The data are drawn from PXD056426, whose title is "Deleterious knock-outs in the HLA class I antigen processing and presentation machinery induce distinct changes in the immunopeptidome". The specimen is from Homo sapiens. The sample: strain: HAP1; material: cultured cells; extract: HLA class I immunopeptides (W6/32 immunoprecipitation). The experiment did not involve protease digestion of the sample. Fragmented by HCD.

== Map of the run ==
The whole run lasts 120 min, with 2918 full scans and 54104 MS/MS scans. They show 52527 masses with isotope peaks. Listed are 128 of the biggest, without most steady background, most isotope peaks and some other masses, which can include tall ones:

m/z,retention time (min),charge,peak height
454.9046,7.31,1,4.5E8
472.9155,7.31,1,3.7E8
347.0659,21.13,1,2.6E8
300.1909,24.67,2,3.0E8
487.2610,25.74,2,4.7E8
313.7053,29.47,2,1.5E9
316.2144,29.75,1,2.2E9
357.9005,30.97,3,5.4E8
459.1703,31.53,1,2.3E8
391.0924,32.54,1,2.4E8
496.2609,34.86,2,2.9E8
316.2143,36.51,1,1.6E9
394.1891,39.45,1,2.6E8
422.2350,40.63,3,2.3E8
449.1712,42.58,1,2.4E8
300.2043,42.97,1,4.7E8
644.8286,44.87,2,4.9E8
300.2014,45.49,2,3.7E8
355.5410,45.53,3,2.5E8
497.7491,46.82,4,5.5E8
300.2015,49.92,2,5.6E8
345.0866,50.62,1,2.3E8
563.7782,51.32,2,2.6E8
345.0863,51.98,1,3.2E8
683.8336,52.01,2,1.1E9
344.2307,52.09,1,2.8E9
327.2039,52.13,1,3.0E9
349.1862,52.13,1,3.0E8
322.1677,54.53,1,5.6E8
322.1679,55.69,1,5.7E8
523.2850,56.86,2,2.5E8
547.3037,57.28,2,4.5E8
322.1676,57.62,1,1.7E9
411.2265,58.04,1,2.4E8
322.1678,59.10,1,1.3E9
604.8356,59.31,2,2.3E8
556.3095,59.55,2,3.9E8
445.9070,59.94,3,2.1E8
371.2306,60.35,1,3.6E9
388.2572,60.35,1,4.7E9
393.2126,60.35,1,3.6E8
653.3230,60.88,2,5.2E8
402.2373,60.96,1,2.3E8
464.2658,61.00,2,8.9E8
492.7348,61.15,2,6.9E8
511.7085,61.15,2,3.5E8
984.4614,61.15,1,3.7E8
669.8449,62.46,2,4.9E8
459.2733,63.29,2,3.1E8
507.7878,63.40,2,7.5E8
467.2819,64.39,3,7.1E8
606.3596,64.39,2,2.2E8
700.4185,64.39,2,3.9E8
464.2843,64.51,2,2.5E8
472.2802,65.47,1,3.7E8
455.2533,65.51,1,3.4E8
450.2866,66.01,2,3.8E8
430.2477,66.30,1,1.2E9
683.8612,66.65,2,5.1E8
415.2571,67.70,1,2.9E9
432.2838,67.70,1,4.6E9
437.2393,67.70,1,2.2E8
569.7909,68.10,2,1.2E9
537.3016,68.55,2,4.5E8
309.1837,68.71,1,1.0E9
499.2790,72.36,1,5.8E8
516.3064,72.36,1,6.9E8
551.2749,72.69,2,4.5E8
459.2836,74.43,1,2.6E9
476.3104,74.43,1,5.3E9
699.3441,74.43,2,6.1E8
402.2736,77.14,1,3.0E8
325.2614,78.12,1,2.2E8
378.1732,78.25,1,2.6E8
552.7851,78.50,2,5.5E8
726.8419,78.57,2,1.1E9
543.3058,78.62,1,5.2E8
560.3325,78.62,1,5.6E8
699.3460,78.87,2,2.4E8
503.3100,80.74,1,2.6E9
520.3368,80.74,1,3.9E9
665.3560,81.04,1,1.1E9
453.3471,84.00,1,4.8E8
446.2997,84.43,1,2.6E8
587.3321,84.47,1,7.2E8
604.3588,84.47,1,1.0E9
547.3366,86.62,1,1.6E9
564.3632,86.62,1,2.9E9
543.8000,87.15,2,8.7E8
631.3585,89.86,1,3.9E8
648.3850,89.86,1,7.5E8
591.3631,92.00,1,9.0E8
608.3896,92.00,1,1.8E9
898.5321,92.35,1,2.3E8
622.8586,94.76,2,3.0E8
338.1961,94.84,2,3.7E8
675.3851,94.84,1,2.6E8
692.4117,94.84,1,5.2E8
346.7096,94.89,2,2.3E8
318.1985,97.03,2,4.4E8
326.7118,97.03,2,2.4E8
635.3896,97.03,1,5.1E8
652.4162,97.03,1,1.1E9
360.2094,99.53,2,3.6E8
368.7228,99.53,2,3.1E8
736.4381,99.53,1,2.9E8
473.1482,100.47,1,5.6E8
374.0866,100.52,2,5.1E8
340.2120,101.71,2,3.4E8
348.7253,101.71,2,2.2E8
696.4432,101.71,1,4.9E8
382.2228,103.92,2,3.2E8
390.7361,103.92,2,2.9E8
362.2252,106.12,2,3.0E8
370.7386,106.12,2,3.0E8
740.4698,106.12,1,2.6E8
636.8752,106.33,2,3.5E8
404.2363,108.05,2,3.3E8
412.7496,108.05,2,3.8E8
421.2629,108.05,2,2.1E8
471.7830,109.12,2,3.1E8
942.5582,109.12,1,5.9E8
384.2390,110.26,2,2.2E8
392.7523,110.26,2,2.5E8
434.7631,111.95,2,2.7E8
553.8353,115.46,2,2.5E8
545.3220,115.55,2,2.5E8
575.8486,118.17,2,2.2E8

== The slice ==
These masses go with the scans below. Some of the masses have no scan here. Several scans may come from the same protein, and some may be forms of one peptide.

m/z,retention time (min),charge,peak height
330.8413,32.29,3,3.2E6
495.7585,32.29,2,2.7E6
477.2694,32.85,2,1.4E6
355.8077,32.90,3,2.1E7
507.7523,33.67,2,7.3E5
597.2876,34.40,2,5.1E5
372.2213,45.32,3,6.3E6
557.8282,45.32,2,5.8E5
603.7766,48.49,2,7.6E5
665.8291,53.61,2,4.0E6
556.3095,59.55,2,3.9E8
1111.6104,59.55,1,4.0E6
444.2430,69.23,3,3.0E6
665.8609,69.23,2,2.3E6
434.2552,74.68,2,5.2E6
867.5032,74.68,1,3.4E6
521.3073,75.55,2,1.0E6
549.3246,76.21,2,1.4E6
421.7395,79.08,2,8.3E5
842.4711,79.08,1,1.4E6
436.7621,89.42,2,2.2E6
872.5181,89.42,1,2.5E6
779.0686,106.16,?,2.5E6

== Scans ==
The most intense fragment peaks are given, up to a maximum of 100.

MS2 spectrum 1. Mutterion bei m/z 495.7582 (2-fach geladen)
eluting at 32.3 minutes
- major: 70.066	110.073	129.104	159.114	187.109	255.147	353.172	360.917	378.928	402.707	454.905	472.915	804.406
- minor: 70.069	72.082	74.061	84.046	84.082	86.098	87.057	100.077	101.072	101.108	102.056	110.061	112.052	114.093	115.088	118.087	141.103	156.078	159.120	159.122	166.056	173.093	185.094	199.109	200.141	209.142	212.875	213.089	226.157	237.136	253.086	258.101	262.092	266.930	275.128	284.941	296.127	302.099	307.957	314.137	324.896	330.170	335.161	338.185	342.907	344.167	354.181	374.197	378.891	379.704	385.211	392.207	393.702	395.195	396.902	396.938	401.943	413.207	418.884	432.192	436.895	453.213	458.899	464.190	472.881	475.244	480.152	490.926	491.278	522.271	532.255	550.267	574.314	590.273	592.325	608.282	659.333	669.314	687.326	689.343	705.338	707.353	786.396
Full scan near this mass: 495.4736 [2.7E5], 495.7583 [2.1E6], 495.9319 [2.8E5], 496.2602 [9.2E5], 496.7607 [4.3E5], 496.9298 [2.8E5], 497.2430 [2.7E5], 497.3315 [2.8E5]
Fragment assignments:
y1 +V	118.087
y2 +H	255.147
y3 +H	392.207
y4 +V	491.278
y5 +T	592.325
y6 +D	707.353
y6^2	354.181
y7 +P	804.406
y7^2	402.707
b2 +SV	187.109
y1-H2O	100.077
y2-H2O	237.136
y3-H2O	374.197
y5-H2O	574.314
y6-H2O	689.343
y7-H2O	786.396
y7-H2O^2	393.702
a2	159.114
internal-PD-CO	185.094
internal-PD	213.089
internal-HH	275.128
internal-PDT-H2O	296.127
internal-PDT	314.137
internal-TVH	338.185
internal-VPDT	413.207
internal-DTVH	453.213
internal-TVHH	475.244
internal-PDTVH	550.267
internal-PDTVHH	687.326
imm. P	70.066
imm. V	72.082
imm. T	74.061
imm. H	110.073
Top candidate: SVPDTVHHV - confident

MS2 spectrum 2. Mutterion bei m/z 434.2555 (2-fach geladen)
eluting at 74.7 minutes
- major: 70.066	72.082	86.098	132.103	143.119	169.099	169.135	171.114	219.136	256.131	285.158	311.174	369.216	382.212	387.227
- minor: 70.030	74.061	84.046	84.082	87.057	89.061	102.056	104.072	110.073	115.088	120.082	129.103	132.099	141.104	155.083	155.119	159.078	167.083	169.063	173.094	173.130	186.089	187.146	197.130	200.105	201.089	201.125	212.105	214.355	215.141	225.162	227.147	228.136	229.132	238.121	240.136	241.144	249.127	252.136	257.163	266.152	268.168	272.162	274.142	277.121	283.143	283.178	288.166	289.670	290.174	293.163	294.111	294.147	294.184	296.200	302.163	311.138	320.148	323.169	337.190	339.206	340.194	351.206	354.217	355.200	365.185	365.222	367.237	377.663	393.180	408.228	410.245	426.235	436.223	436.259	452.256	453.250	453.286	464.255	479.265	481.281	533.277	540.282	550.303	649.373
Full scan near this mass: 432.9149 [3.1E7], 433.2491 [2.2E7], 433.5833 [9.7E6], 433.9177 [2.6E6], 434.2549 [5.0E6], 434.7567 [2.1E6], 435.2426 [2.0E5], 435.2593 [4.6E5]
Fragment assignments:
y1 +L	132.103
y2 +S	219.136
y3 +A	290.174
y4 +P	387.227
b2 +VA	171.114
b3 +N	285.158
b4 +P	382.212
b5 +V	481.281
b7 +PA	649.373
y2-H2O	201.125
y3-H2O	272.162
y4-H2O	369.216
b4-NH3	365.185
b5-NH3	464.255
a2	143.119
a3	257.163
a4	354.217
a5	453.286
internal-PA-CO	141.104
internal-AS	159.078
internal-PA	169.099
internal-PV-CO	169.135
internal-AN	186.089
internal-PV	197.130
internal-NP	212.105
internal-PAS-H2O	238.121
internal-PAS	256.131
internal-VPA	268.168
internal-ANP	283.143
internal-PVP	294.184
internal-NPV	311.174
internal-VPAS	355.200
internal-PVPA	365.222
internal-NPVP	408.228
internal-PVPAS	452.256
imm. P	70.066
imm. V	72.082
imm. L/I	86.098
imm. N	87.057
Top candidate: VANPVPASL - confident

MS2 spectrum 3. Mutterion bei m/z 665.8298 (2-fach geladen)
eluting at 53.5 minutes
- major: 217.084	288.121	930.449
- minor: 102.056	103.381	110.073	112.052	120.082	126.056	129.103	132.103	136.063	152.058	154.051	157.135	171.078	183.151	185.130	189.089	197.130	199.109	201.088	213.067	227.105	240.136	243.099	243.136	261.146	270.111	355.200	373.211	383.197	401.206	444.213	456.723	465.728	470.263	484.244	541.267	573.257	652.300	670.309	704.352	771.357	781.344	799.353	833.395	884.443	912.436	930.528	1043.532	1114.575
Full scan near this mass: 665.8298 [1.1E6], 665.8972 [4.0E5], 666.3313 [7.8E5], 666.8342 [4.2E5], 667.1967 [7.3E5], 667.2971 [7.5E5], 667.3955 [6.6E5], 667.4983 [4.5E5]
Fragment assignments:
y1 +L	132.103
y2 +E	261.146
y6	704.352
y7 +E	833.395
y8 +P	930.449
y8^2	465.728
y9 +L	1043.532
y10 +A	1114.575
b2 +SE	217.084
b3 +A	288.121
b4 +L	401.206
b8	884.443
y2-H2O	243.136
y8-H2O	912.436
y8-H2O^2	456.723
b3-H2O	270.111
b4-H2O	383.197
a2	189.089
a4	373.211
internal-AL-CO	157.135
internal-AL	185.130
internal-PE-CO	199.109
internal-EA	201.088
internal-PE	227.105
internal-PEK	355.200
internal-EKEG	444.213
internal-PEKE	484.244
internal-PEKEG	541.267
internal-PEKEGE	670.309
imm. E	102.056
Top candidate: SEALPEKEGEEL - confident

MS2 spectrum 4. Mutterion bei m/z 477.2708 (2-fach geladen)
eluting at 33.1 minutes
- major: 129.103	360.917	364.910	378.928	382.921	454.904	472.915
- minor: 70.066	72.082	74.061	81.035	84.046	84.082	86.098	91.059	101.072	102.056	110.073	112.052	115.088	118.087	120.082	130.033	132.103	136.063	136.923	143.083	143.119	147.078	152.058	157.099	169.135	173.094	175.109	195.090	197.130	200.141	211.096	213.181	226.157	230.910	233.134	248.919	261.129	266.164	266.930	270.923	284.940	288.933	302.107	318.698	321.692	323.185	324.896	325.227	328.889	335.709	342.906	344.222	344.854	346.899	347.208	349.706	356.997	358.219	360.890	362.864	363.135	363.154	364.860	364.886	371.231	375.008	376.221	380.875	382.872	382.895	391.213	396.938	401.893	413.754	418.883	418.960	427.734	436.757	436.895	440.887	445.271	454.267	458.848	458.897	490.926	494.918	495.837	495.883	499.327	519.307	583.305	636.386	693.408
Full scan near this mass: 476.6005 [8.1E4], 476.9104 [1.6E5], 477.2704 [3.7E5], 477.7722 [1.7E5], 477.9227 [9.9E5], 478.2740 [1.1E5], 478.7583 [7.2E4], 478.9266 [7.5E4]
Fragment assignments:
y1 +V	118.087
y2 +G	175.109
y4 +PV	371.231
y5 +K	499.327
y6 +H	636.386
y6^2	318.698
y7 +G	693.408
y7^2	347.208
b2 +M[Oxidation]L	261.129
b5 +GHK	583.305
y2-H2O	157.099
b2-CH4SO	197.130
b4-CH4SO	391.213
b5-CH4SO	519.307
a2	233.134
prec-CH4SO^2	445.271
imm. P	70.066
imm. V	72.082
imm. K-NH3	84.082
imm. L/I	86.098
imm. H	110.073
Top candidate: M[Oxidation]LGHKPVGV - probable

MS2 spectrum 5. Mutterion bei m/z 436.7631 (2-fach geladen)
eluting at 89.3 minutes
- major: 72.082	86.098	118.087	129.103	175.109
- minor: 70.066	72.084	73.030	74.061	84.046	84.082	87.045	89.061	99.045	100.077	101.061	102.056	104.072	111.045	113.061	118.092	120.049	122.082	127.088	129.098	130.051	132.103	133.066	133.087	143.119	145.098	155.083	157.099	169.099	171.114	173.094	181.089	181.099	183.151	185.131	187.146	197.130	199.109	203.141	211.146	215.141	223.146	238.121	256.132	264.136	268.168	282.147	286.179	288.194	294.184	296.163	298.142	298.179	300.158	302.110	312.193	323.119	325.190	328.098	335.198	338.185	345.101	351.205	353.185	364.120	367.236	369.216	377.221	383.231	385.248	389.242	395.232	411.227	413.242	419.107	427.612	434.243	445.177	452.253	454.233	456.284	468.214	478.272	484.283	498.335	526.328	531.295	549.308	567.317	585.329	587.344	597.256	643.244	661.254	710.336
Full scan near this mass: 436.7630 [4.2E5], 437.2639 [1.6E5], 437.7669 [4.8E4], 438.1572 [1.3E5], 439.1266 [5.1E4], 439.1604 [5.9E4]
Fragment assignments:
y1 +V	118.087
y2 +G	175.109
y3 +L	288.194
y4 +T	389.242
y6 +PT	587.344
b2 +AT	173.094
b3 +L	286.179
b4 +P	383.231
b5 +T	484.283
b6 +T	585.329
y1-H2O	100.077
y2-H2O	157.099
b2-H2O	155.083
b3-H2O	268.168
b6-H2O	567.317
a2	145.098
a5	456.284
internal-LG-CO	143.119
internal-LG	171.114
internal-PT-H2O	181.099
internal-LP-CO	183.151
internal-TL-CO	187.146
internal-TL-H2O	197.130
internal-PT	199.109
internal-LP	211.146
internal-TL	215.141
internal-PTT-H2O	282.147
internal-TLP-H2O	294.184
internal-PTT	300.158
internal-TLP	312.193
internal-TLPT	413.242
imm. P	70.066
imm. V	72.082
imm. T	74.061
imm. L/I	86.098
Top candidate: ATLPTTLGV - confident

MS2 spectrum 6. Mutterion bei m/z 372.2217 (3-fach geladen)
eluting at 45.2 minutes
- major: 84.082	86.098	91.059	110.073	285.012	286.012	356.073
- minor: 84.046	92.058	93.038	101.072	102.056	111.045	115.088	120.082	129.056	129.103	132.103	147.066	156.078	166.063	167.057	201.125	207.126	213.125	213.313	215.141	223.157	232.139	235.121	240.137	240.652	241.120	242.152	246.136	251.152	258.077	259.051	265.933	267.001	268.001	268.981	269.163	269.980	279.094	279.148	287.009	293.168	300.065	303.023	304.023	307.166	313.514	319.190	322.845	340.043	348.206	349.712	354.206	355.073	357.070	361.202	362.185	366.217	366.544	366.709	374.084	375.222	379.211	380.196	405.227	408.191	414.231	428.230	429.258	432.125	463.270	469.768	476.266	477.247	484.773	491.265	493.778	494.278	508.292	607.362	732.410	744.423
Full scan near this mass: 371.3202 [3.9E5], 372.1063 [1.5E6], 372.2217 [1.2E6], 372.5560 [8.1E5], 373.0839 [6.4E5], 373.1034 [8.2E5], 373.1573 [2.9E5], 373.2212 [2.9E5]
Fragment assignments:
y1 +L	132.103
y2 +H	269.163
y3 +P	366.217
y4 +Q	494.278
y5 +I	607.362
y6 +H	744.423
y7^2 +I	429.258
y8^2 +E	493.778
b4	508.292
b6^2 +IQ	375.222
y2-H2O	251.152
y3-H2O	348.206
y4-H2O	476.266
y4-NH3	477.247
y8-H2O^2	484.773
b2-H2O	240.137
b2-NH3	241.120
b3-NH3	354.206
b4-NH3	491.265
b4-NH3^2	246.136
b6-NH3	732.410
b6-NH3^2	366.709
prec-NH3^3	366.544
internal-EIH-H2O	362.185
internal-HIQ	379.211
internal-EIH	380.196
imm. E-H2O	84.046
imm. K-NH3	84.082
imm. L/I	86.098
imm. Q	101.072
imm. E	102.056
imm. H	110.073
Top candidate: KEIHIQPHL - confident

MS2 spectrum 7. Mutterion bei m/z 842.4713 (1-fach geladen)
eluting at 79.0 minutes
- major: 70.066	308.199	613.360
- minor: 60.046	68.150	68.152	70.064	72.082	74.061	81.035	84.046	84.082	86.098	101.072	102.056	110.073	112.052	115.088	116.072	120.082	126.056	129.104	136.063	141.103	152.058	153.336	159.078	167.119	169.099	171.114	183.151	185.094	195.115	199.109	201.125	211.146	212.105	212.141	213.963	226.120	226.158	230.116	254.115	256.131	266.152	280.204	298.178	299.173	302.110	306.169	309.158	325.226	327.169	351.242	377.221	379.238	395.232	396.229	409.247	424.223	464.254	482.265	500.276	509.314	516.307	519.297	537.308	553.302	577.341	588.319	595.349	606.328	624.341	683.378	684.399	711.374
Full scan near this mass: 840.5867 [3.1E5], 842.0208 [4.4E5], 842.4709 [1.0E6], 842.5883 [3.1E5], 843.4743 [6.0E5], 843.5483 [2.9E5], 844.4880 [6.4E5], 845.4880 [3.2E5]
Fragment assignments:
y3 +SSL	306.169
y5 +PL	516.307
y6 +P	613.360
y7 +A	684.399
b2 +TG	159.078
b3 +A	230.116
b4 +P	327.169
b5 +P	424.223
b6 +L	537.308
b7 +S	624.341
b8 +S	711.374
y2-H2O	201.125
y6-H2O	595.349
b4-H2O	309.158
b6-H2O	519.297
b7-H2O	606.328
a1	74.061
a4	299.173
a5	396.229
a6	509.314
a8	683.378
internal-AP-CO	141.103
internal-PP-CO	167.119
internal-AP	169.099
internal-PL-CO	183.151
internal-PP	195.115
internal-PL	211.146
internal-GAP	226.120
internal-APP	266.152
internal-PLS	298.178
internal-PPL	308.199
internal-APPL	379.238
internal-PPLS	395.232
internal-PPLSS	482.265
imm. S	60.046
imm. P	70.064
imm. L/I	86.098
Top candidate: TGAPPLSSL - probable

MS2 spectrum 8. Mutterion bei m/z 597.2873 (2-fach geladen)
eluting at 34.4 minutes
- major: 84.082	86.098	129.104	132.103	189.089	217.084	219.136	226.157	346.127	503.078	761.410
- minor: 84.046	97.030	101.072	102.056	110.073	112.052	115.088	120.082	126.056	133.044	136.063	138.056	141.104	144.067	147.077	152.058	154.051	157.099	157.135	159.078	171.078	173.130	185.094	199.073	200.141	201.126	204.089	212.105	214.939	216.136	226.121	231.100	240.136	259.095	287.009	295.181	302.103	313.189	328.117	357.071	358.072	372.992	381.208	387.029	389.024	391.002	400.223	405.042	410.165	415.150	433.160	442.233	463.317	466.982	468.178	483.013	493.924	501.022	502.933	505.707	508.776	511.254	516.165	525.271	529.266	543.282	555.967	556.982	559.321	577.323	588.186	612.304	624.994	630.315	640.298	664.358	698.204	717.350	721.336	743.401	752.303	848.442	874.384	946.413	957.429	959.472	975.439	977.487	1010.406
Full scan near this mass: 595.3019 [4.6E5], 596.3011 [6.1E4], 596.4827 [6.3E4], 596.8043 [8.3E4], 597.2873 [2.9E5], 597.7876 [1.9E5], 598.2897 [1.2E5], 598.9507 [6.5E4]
Fragment assignments:
y1 +L	132.103
y2 +S	219.136
y5 +KET	577.323
y6 +S	664.358
y7 +P	761.410
y7^2	381.208
y8 +S	848.442
y9 +E	977.487
b2 +SE	217.084
b3 +E	346.127
b4 +S	433.160
b8	874.384
b9 +T	975.439
y2-H2O	201.126
y7-H2O	743.401
y9-H2O	959.472
b2-H2O	199.073
b3-H2O	328.117
b4-H2O	415.150
b9-H2O	957.429
a2	189.089
internal-SP-CO	157.099
internal-SP	185.094
internal-SK	216.136
internal-ET	231.100
internal-EE	259.095
internal-PSK-H2O	295.181
internal-PSK	313.189
internal-SPSK	400.223
internal-PSKE	442.233
internal-PSKET	543.282
internal-PSKETS	630.315
imm. E-H2O	84.046
imm. K-NH3	84.082
imm. L/I	86.098
imm. E	102.056
Top candidate: SEESPSKETSL - confident

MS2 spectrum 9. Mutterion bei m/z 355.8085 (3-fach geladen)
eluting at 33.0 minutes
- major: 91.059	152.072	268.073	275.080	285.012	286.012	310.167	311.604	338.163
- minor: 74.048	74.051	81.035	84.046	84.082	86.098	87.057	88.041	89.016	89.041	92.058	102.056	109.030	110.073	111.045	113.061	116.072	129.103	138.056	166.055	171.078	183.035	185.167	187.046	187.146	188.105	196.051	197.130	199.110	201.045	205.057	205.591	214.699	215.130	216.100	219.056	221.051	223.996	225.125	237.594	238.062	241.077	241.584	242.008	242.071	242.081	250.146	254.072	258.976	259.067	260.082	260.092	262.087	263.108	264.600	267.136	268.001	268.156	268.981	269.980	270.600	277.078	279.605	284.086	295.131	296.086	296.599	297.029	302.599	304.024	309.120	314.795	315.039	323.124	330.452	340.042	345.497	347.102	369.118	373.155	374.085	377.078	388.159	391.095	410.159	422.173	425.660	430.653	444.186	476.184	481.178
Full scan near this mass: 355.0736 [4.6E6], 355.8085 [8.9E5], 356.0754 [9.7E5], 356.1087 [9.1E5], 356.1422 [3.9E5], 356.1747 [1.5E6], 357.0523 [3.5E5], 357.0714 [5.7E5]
Fragment assignments: -
Top candidate: no reliable match

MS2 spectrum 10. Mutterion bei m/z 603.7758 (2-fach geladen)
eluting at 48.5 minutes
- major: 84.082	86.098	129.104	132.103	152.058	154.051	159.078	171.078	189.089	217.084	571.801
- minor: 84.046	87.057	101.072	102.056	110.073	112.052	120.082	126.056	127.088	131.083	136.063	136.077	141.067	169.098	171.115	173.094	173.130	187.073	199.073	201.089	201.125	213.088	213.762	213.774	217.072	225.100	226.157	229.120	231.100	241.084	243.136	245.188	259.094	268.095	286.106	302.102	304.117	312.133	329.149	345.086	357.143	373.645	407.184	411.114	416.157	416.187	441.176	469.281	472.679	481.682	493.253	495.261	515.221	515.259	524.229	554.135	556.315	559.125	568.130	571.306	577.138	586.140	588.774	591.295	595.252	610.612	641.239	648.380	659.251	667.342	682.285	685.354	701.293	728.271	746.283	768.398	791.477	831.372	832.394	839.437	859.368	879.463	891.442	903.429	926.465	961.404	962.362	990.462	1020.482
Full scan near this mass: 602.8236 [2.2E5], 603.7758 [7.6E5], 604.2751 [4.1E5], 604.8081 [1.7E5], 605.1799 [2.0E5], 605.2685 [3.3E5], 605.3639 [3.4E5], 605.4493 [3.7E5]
Fragment assignments:
y1 +L	132.103
y2 +L	245.188
y4 +HS	469.281
y5 +S	556.315
y6 +E	685.354
y7 +M[Oxidation]	832.394
y8 +A	903.429
y9 +S	990.462
b2 +SE	217.084
b3 +S	304.117
b9	962.362
b9^2	481.682
y6-H2O	667.342
y7-CH4SO	768.398
y8-CH4SO	839.437
y9-CH4SO	926.465
b2-H2O	199.073
b3-H2O	286.106
b4-H2O	357.143
b9-H2O^2	472.679
a2	189.089
internal-SHS	312.133
internal-ESHS	441.176
imm. E-H2O	84.046
imm. L/I	86.098
imm. E	102.056
imm. H	110.073
Top candidate: SESAM[Oxidation]ESHSLL - confident

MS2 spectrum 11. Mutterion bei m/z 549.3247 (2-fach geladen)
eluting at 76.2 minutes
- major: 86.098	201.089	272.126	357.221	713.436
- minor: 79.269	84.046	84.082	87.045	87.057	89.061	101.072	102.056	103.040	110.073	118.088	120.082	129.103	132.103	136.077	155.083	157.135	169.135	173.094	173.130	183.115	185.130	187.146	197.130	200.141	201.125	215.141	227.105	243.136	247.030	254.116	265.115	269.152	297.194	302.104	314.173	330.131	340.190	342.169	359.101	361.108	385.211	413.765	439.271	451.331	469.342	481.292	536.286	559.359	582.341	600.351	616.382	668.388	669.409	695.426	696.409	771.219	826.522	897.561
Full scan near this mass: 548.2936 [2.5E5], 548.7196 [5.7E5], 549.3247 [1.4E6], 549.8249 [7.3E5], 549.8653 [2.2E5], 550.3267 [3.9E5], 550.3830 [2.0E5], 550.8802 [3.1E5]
Fragment assignments:
y1 +L	132.103
y5	559.359
y6 +G	616.382
y7 +P	713.436
y7^2	357.221
y8 +L	826.522
y8^2	413.765
y9 +A	897.561
b2 +AE	201.089
b3 +A	272.126
b4 +L	385.211
y2-H2O	215.141
y7-H2O	695.426
y7-NH3	696.409
b3-H2O	254.116
a2	173.094
internal-PG	155.083
internal-AL-CO	157.135
internal-AL	185.130
internal-EAL	314.173
internal-PGGLR	481.292
internal-PGGLRT	582.341
imm. E-H2O	84.046
imm. L/I	86.098
imm. E	102.056
Top candidate: AEALPGGLRTL - confident

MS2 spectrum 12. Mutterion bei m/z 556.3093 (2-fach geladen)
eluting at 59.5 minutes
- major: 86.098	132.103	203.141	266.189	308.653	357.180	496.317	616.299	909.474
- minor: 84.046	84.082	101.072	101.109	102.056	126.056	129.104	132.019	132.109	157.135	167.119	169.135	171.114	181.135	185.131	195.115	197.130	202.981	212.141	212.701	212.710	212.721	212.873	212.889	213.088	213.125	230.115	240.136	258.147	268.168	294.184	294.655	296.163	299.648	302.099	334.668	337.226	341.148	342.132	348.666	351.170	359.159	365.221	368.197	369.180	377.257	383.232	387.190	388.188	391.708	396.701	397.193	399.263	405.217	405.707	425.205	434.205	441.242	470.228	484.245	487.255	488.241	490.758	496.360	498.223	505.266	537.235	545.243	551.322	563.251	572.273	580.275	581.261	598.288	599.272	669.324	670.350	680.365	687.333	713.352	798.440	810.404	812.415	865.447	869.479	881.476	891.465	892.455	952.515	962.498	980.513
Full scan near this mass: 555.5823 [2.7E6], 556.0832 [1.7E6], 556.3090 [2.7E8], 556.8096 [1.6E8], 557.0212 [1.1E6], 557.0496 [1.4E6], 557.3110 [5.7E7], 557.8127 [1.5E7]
Fragment assignments:
y1 +L	132.103
y2 +A	203.141
y4 +PV	399.263
y5 +P	496.317
b2 +KE	258.147
b3 +E	387.190
b4 +T	488.241
b5 +Q	616.299
b5^2	308.653
b6 +P	713.352
b6^2	357.180
b7 +P	810.404
b7^2	405.707
b8 +V	909.474
b9 +A	980.513
b9^2	490.758
y2-H2O	185.131
b2-H2O	240.136
b3-H2O	369.180
b4-H2O	470.228
b5-H2O	598.288
b5-NH3	599.272
b5-H2O^2	299.648
b6-NH3^2	348.666
b7-H2O^2	396.701
b7-NH3^2	397.193
b8-H2O	891.465
b8-NH3	892.455
b9-H2O	962.498
a1	101.109
a8	881.476
a9	952.515
internal-PP-CO	167.119
internal-PV-CO	169.135
internal-VA	171.114
internal-PP	195.115
internal-PV	197.130
internal-TQ	230.115
internal-PVA	268.168
internal-PPV	294.184
internal-ETQ-H2O	341.148
internal-ETQ	359.159
internal-PPVA	365.221
imm. E-H2O	84.046
imm. K-NH3	84.082
imm. L/I	86.098
imm. Q	101.072
imm. E	102.056
Top candidate: KEETQPPVAL - confident

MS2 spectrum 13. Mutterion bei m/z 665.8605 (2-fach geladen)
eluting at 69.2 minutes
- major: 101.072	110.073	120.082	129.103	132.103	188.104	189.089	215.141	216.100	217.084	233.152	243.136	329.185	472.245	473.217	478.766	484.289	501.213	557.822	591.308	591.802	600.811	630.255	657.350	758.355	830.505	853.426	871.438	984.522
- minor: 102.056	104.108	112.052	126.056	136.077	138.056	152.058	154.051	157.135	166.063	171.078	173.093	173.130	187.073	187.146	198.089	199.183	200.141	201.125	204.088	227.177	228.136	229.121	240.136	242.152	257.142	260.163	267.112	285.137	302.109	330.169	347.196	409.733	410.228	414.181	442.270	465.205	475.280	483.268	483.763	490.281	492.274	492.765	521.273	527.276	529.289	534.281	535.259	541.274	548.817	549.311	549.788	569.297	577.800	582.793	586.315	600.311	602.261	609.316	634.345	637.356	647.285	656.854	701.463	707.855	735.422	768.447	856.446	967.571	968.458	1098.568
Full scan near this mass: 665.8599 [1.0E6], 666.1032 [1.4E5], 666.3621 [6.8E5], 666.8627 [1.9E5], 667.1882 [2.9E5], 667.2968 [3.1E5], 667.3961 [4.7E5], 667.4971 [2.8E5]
Fragment assignments:
y1 +L	132.103
y2 +T	233.152
y3 +N	347.196
y6 +KLL	701.463
y7 +E	830.505
y8 +H	967.571
y8^2	484.289
y9^2 +F	557.822
b2 +SE	217.084
b4 +FH	501.213
b5 +E	630.255
b6 +K	758.355
b7 +L	871.438
b8 +L	984.522
b8^2	492.765
b9 +N	1098.568
b9^2	549.788
b10^2 +T	600.311
y2-H2O	215.141
y3-H2O	329.185
y3-NH3	330.169
y4-H2O	442.270
y8-H2O^2	475.280
y9-H2O^2	548.817
y9-NH3^2	549.311
b7-H2O	853.426
b8-H2O^2	483.763
b9-NH3^2	541.274
b10-H2O^2	591.308
b10-NH3^2	591.802
a2	189.089
a4	473.217
a5	602.261
prec-H2O^2	656.854
prec-NH3^2	657.350
internal-NT-CO	188.104
internal-NT-H2O	198.089
internal-LL-CO	199.183
internal-LN-CO	200.141
internal-NT	216.100
internal-LL	227.177
internal-LN	228.136
internal-FH-CO	257.142
internal-HE	267.112
internal-FH	285.137
internal-EFH	414.181
imm. E	102.056
imm. H	110.073
imm. F	120.082
Top candidate: SEFHEKLLNTL - confident

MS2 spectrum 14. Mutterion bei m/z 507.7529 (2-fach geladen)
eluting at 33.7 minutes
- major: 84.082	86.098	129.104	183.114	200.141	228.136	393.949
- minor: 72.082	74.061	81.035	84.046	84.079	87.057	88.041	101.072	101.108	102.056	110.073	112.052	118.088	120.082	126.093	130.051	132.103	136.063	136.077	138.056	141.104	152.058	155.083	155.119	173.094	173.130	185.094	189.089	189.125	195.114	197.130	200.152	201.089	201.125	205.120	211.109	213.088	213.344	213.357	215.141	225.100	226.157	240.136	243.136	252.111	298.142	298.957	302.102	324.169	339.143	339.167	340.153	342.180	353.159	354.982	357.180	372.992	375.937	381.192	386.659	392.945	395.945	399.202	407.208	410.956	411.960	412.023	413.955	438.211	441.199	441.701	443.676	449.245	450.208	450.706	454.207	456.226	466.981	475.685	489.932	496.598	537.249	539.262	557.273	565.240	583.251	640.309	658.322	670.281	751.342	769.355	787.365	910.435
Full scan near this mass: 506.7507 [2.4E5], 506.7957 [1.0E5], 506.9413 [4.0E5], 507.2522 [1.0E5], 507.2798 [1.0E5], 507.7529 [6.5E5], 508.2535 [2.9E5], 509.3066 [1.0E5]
Fragment assignments:
y1 +V	118.088
y2 +S	205.120
y3 +H	342.180
y4 +G	399.202
y5 +G	456.226
y6 +T	557.273
y7 +T	658.322
y8 +E	787.365
b2 +NL	228.136
b3 +E	357.180
y3-H2O	324.169
y4-H2O	381.192
y5-H2O	438.211
y6-H2O	539.262
y7-H2O	640.309
y8-H2O	769.355
b2-NH3	211.109
b3-H2O	339.167
b3-NH3	340.153
b4-NH3	441.199
a1	87.057
a2	200.141
internal-GGH	252.111
internal-GGHS	339.143
internal-TGGH	353.159
imm. V	72.082
imm. T	74.061
imm. E-H2O	84.046
imm. L/I	86.098
imm. E	102.056
imm. H	110.073
Top candidate: NLETTGGHSV - confident

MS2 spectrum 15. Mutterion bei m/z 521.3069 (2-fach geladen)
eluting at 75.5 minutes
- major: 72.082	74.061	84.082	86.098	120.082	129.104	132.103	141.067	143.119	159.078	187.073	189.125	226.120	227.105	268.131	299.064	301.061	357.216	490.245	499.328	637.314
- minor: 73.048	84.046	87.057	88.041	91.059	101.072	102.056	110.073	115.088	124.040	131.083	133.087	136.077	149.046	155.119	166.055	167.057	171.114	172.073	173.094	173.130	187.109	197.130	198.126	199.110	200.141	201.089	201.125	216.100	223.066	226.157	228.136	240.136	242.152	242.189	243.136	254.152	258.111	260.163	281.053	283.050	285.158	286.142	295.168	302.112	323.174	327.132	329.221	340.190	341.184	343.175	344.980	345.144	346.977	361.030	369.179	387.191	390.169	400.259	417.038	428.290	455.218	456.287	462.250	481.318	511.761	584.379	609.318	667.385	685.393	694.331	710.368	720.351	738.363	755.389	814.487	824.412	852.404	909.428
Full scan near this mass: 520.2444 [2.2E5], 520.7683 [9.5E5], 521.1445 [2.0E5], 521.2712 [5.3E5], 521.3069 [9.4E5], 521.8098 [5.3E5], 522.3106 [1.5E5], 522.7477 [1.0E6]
Fragment assignments:
y1 +L	132.103
y2 +Q	260.163
y3 +P	357.216
y4 +V	456.287
y5 +K	584.379
b2 +GE	187.073
b3 +A	258.111
b4 +S	345.144
b7 +IKV	685.393
y2-H2O	242.152
y2-NH3	243.136
y3-NH3	340.190
b4-H2O	327.132
b7-H2O	667.385
a2	159.078
internal-SIK	329.221
internal-ASIK	400.259
internal-SIKV	428.290
imm. V	72.082
imm. E-H2O	84.046
imm. K-NH3	84.082
imm. L/I	86.098
imm. Q	101.072
imm. E	102.056
Top candidate: GEASIKVPQL - confident
Another precursor seems to contribute: REGFFTNGL/2 at m/z 520.77, with y2 189.125, b3 343.175, b4 490.245, b5 637.314, b6 738.363, y7 755.389, b7 852.404, b8 909.428

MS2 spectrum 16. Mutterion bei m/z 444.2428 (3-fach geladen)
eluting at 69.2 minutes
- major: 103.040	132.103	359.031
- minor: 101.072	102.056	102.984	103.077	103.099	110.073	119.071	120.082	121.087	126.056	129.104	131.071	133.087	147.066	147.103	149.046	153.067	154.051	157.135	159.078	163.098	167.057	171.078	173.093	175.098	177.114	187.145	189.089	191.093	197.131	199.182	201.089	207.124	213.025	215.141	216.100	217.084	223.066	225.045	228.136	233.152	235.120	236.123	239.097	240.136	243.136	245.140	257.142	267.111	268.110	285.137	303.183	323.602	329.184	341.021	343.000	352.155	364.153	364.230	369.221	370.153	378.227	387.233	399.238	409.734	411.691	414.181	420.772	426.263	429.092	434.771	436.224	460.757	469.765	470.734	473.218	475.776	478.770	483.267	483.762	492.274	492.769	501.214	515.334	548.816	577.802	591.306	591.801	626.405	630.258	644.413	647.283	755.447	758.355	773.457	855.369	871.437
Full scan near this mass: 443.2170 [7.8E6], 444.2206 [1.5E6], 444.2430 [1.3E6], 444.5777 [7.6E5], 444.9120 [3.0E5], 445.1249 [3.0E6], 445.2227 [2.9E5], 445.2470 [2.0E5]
The same neutral mass as scan 13, in a different charge state and at about the same time. The peaks in common include that scan's b2, b4, b5, b6, b7, b8^2, y1 and y2.
Fragment assignments:
y1 +L	132.103
y2 +T	233.152
b2 +SE	217.084
b3 +F	364.153
b4 +H	501.214
b5 +E	630.258
b6 +K	758.355
b7 +L	871.437
b7^2	436.224
b8^2 +L	492.769
y2-H2O	215.141
y3-H2O	329.184
y8-NH3^2	475.776
y9-H2O^2	548.816
b8-H2O^2	483.762
b10-H2O^2	591.306
b10-NH3^2	591.801
a2	189.089
a4	473.218
imm. E	102.056
imm. H	110.073
imm. F	120.082
Top candidate: SEFHEKLLNTL - confident

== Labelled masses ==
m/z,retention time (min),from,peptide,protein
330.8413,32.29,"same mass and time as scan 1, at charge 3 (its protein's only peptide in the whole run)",SVPDTVHHV,DDX1 (rests on one peptide)
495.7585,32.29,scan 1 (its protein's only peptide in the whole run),SVPDTVHHV,DDX1 (rests on one peptide)
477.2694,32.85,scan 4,M[Oxidation]LGHKPVGV,MRGBP
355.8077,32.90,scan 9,unlabelled,-
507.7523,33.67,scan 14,NLETTGGHSV,BIRC6
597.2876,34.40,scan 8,SEESPSKETSL,MAP1A
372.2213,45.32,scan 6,KEIHIQPHL,BIRC6
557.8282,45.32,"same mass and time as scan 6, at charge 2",KEIHIQPHL,BIRC6
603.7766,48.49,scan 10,SESAM[Oxidation]ESHSLL,ANKRD46
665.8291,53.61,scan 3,SEALPEKEGEEL,CAVIN1
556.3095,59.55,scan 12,KEETQPPVAL,SERBP1
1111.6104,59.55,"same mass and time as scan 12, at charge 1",KEETQPPVAL,SERBP1
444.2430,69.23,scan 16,SEFHEKLLNTL,BIRC6
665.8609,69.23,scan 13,SEFHEKLLNTL,BIRC6
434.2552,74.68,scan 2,VANPVPASL,BCORL1
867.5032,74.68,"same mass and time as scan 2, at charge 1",VANPVPASL,BCORL1
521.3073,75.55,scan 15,GEASIKVPQL,OSGEPL1
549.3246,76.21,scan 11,AEALPGGLRTL,MAP1A
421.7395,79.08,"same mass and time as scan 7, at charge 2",TGAPPLSSL,BIRC6
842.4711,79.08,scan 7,TGAPPLSSL,BIRC6
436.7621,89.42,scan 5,ATLPTTLGV,BCORL1
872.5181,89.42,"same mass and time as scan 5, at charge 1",ATLPTTLGV,BCORL1
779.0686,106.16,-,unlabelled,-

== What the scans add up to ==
- Scans 2 and 5: 2 peptides of BCL-6 corepressor-like protein 1 (BCORL1, Q5H9F3). These scans cover residues 464-472 and 720-728 of its 1785 residues.
- Scans 6, 7, 13, 14 and 16: 4 peptides of Dual E2 ubiquitin-conjugating enzyme/E3 ubiquitin-protein ligase BIRC6 (BIRC6, Q9NR09). These scans cover residues 1325-1335, 2469-2477, 3221-3229 and 4644-4653 of its 4857 residues.
- Scans 8 and 11: 2 peptides of Microtubule-associated protein 1A (MAP1A, P78559). These scans cover residues 1115-1125 and 1200-1210 of its 2803 residues.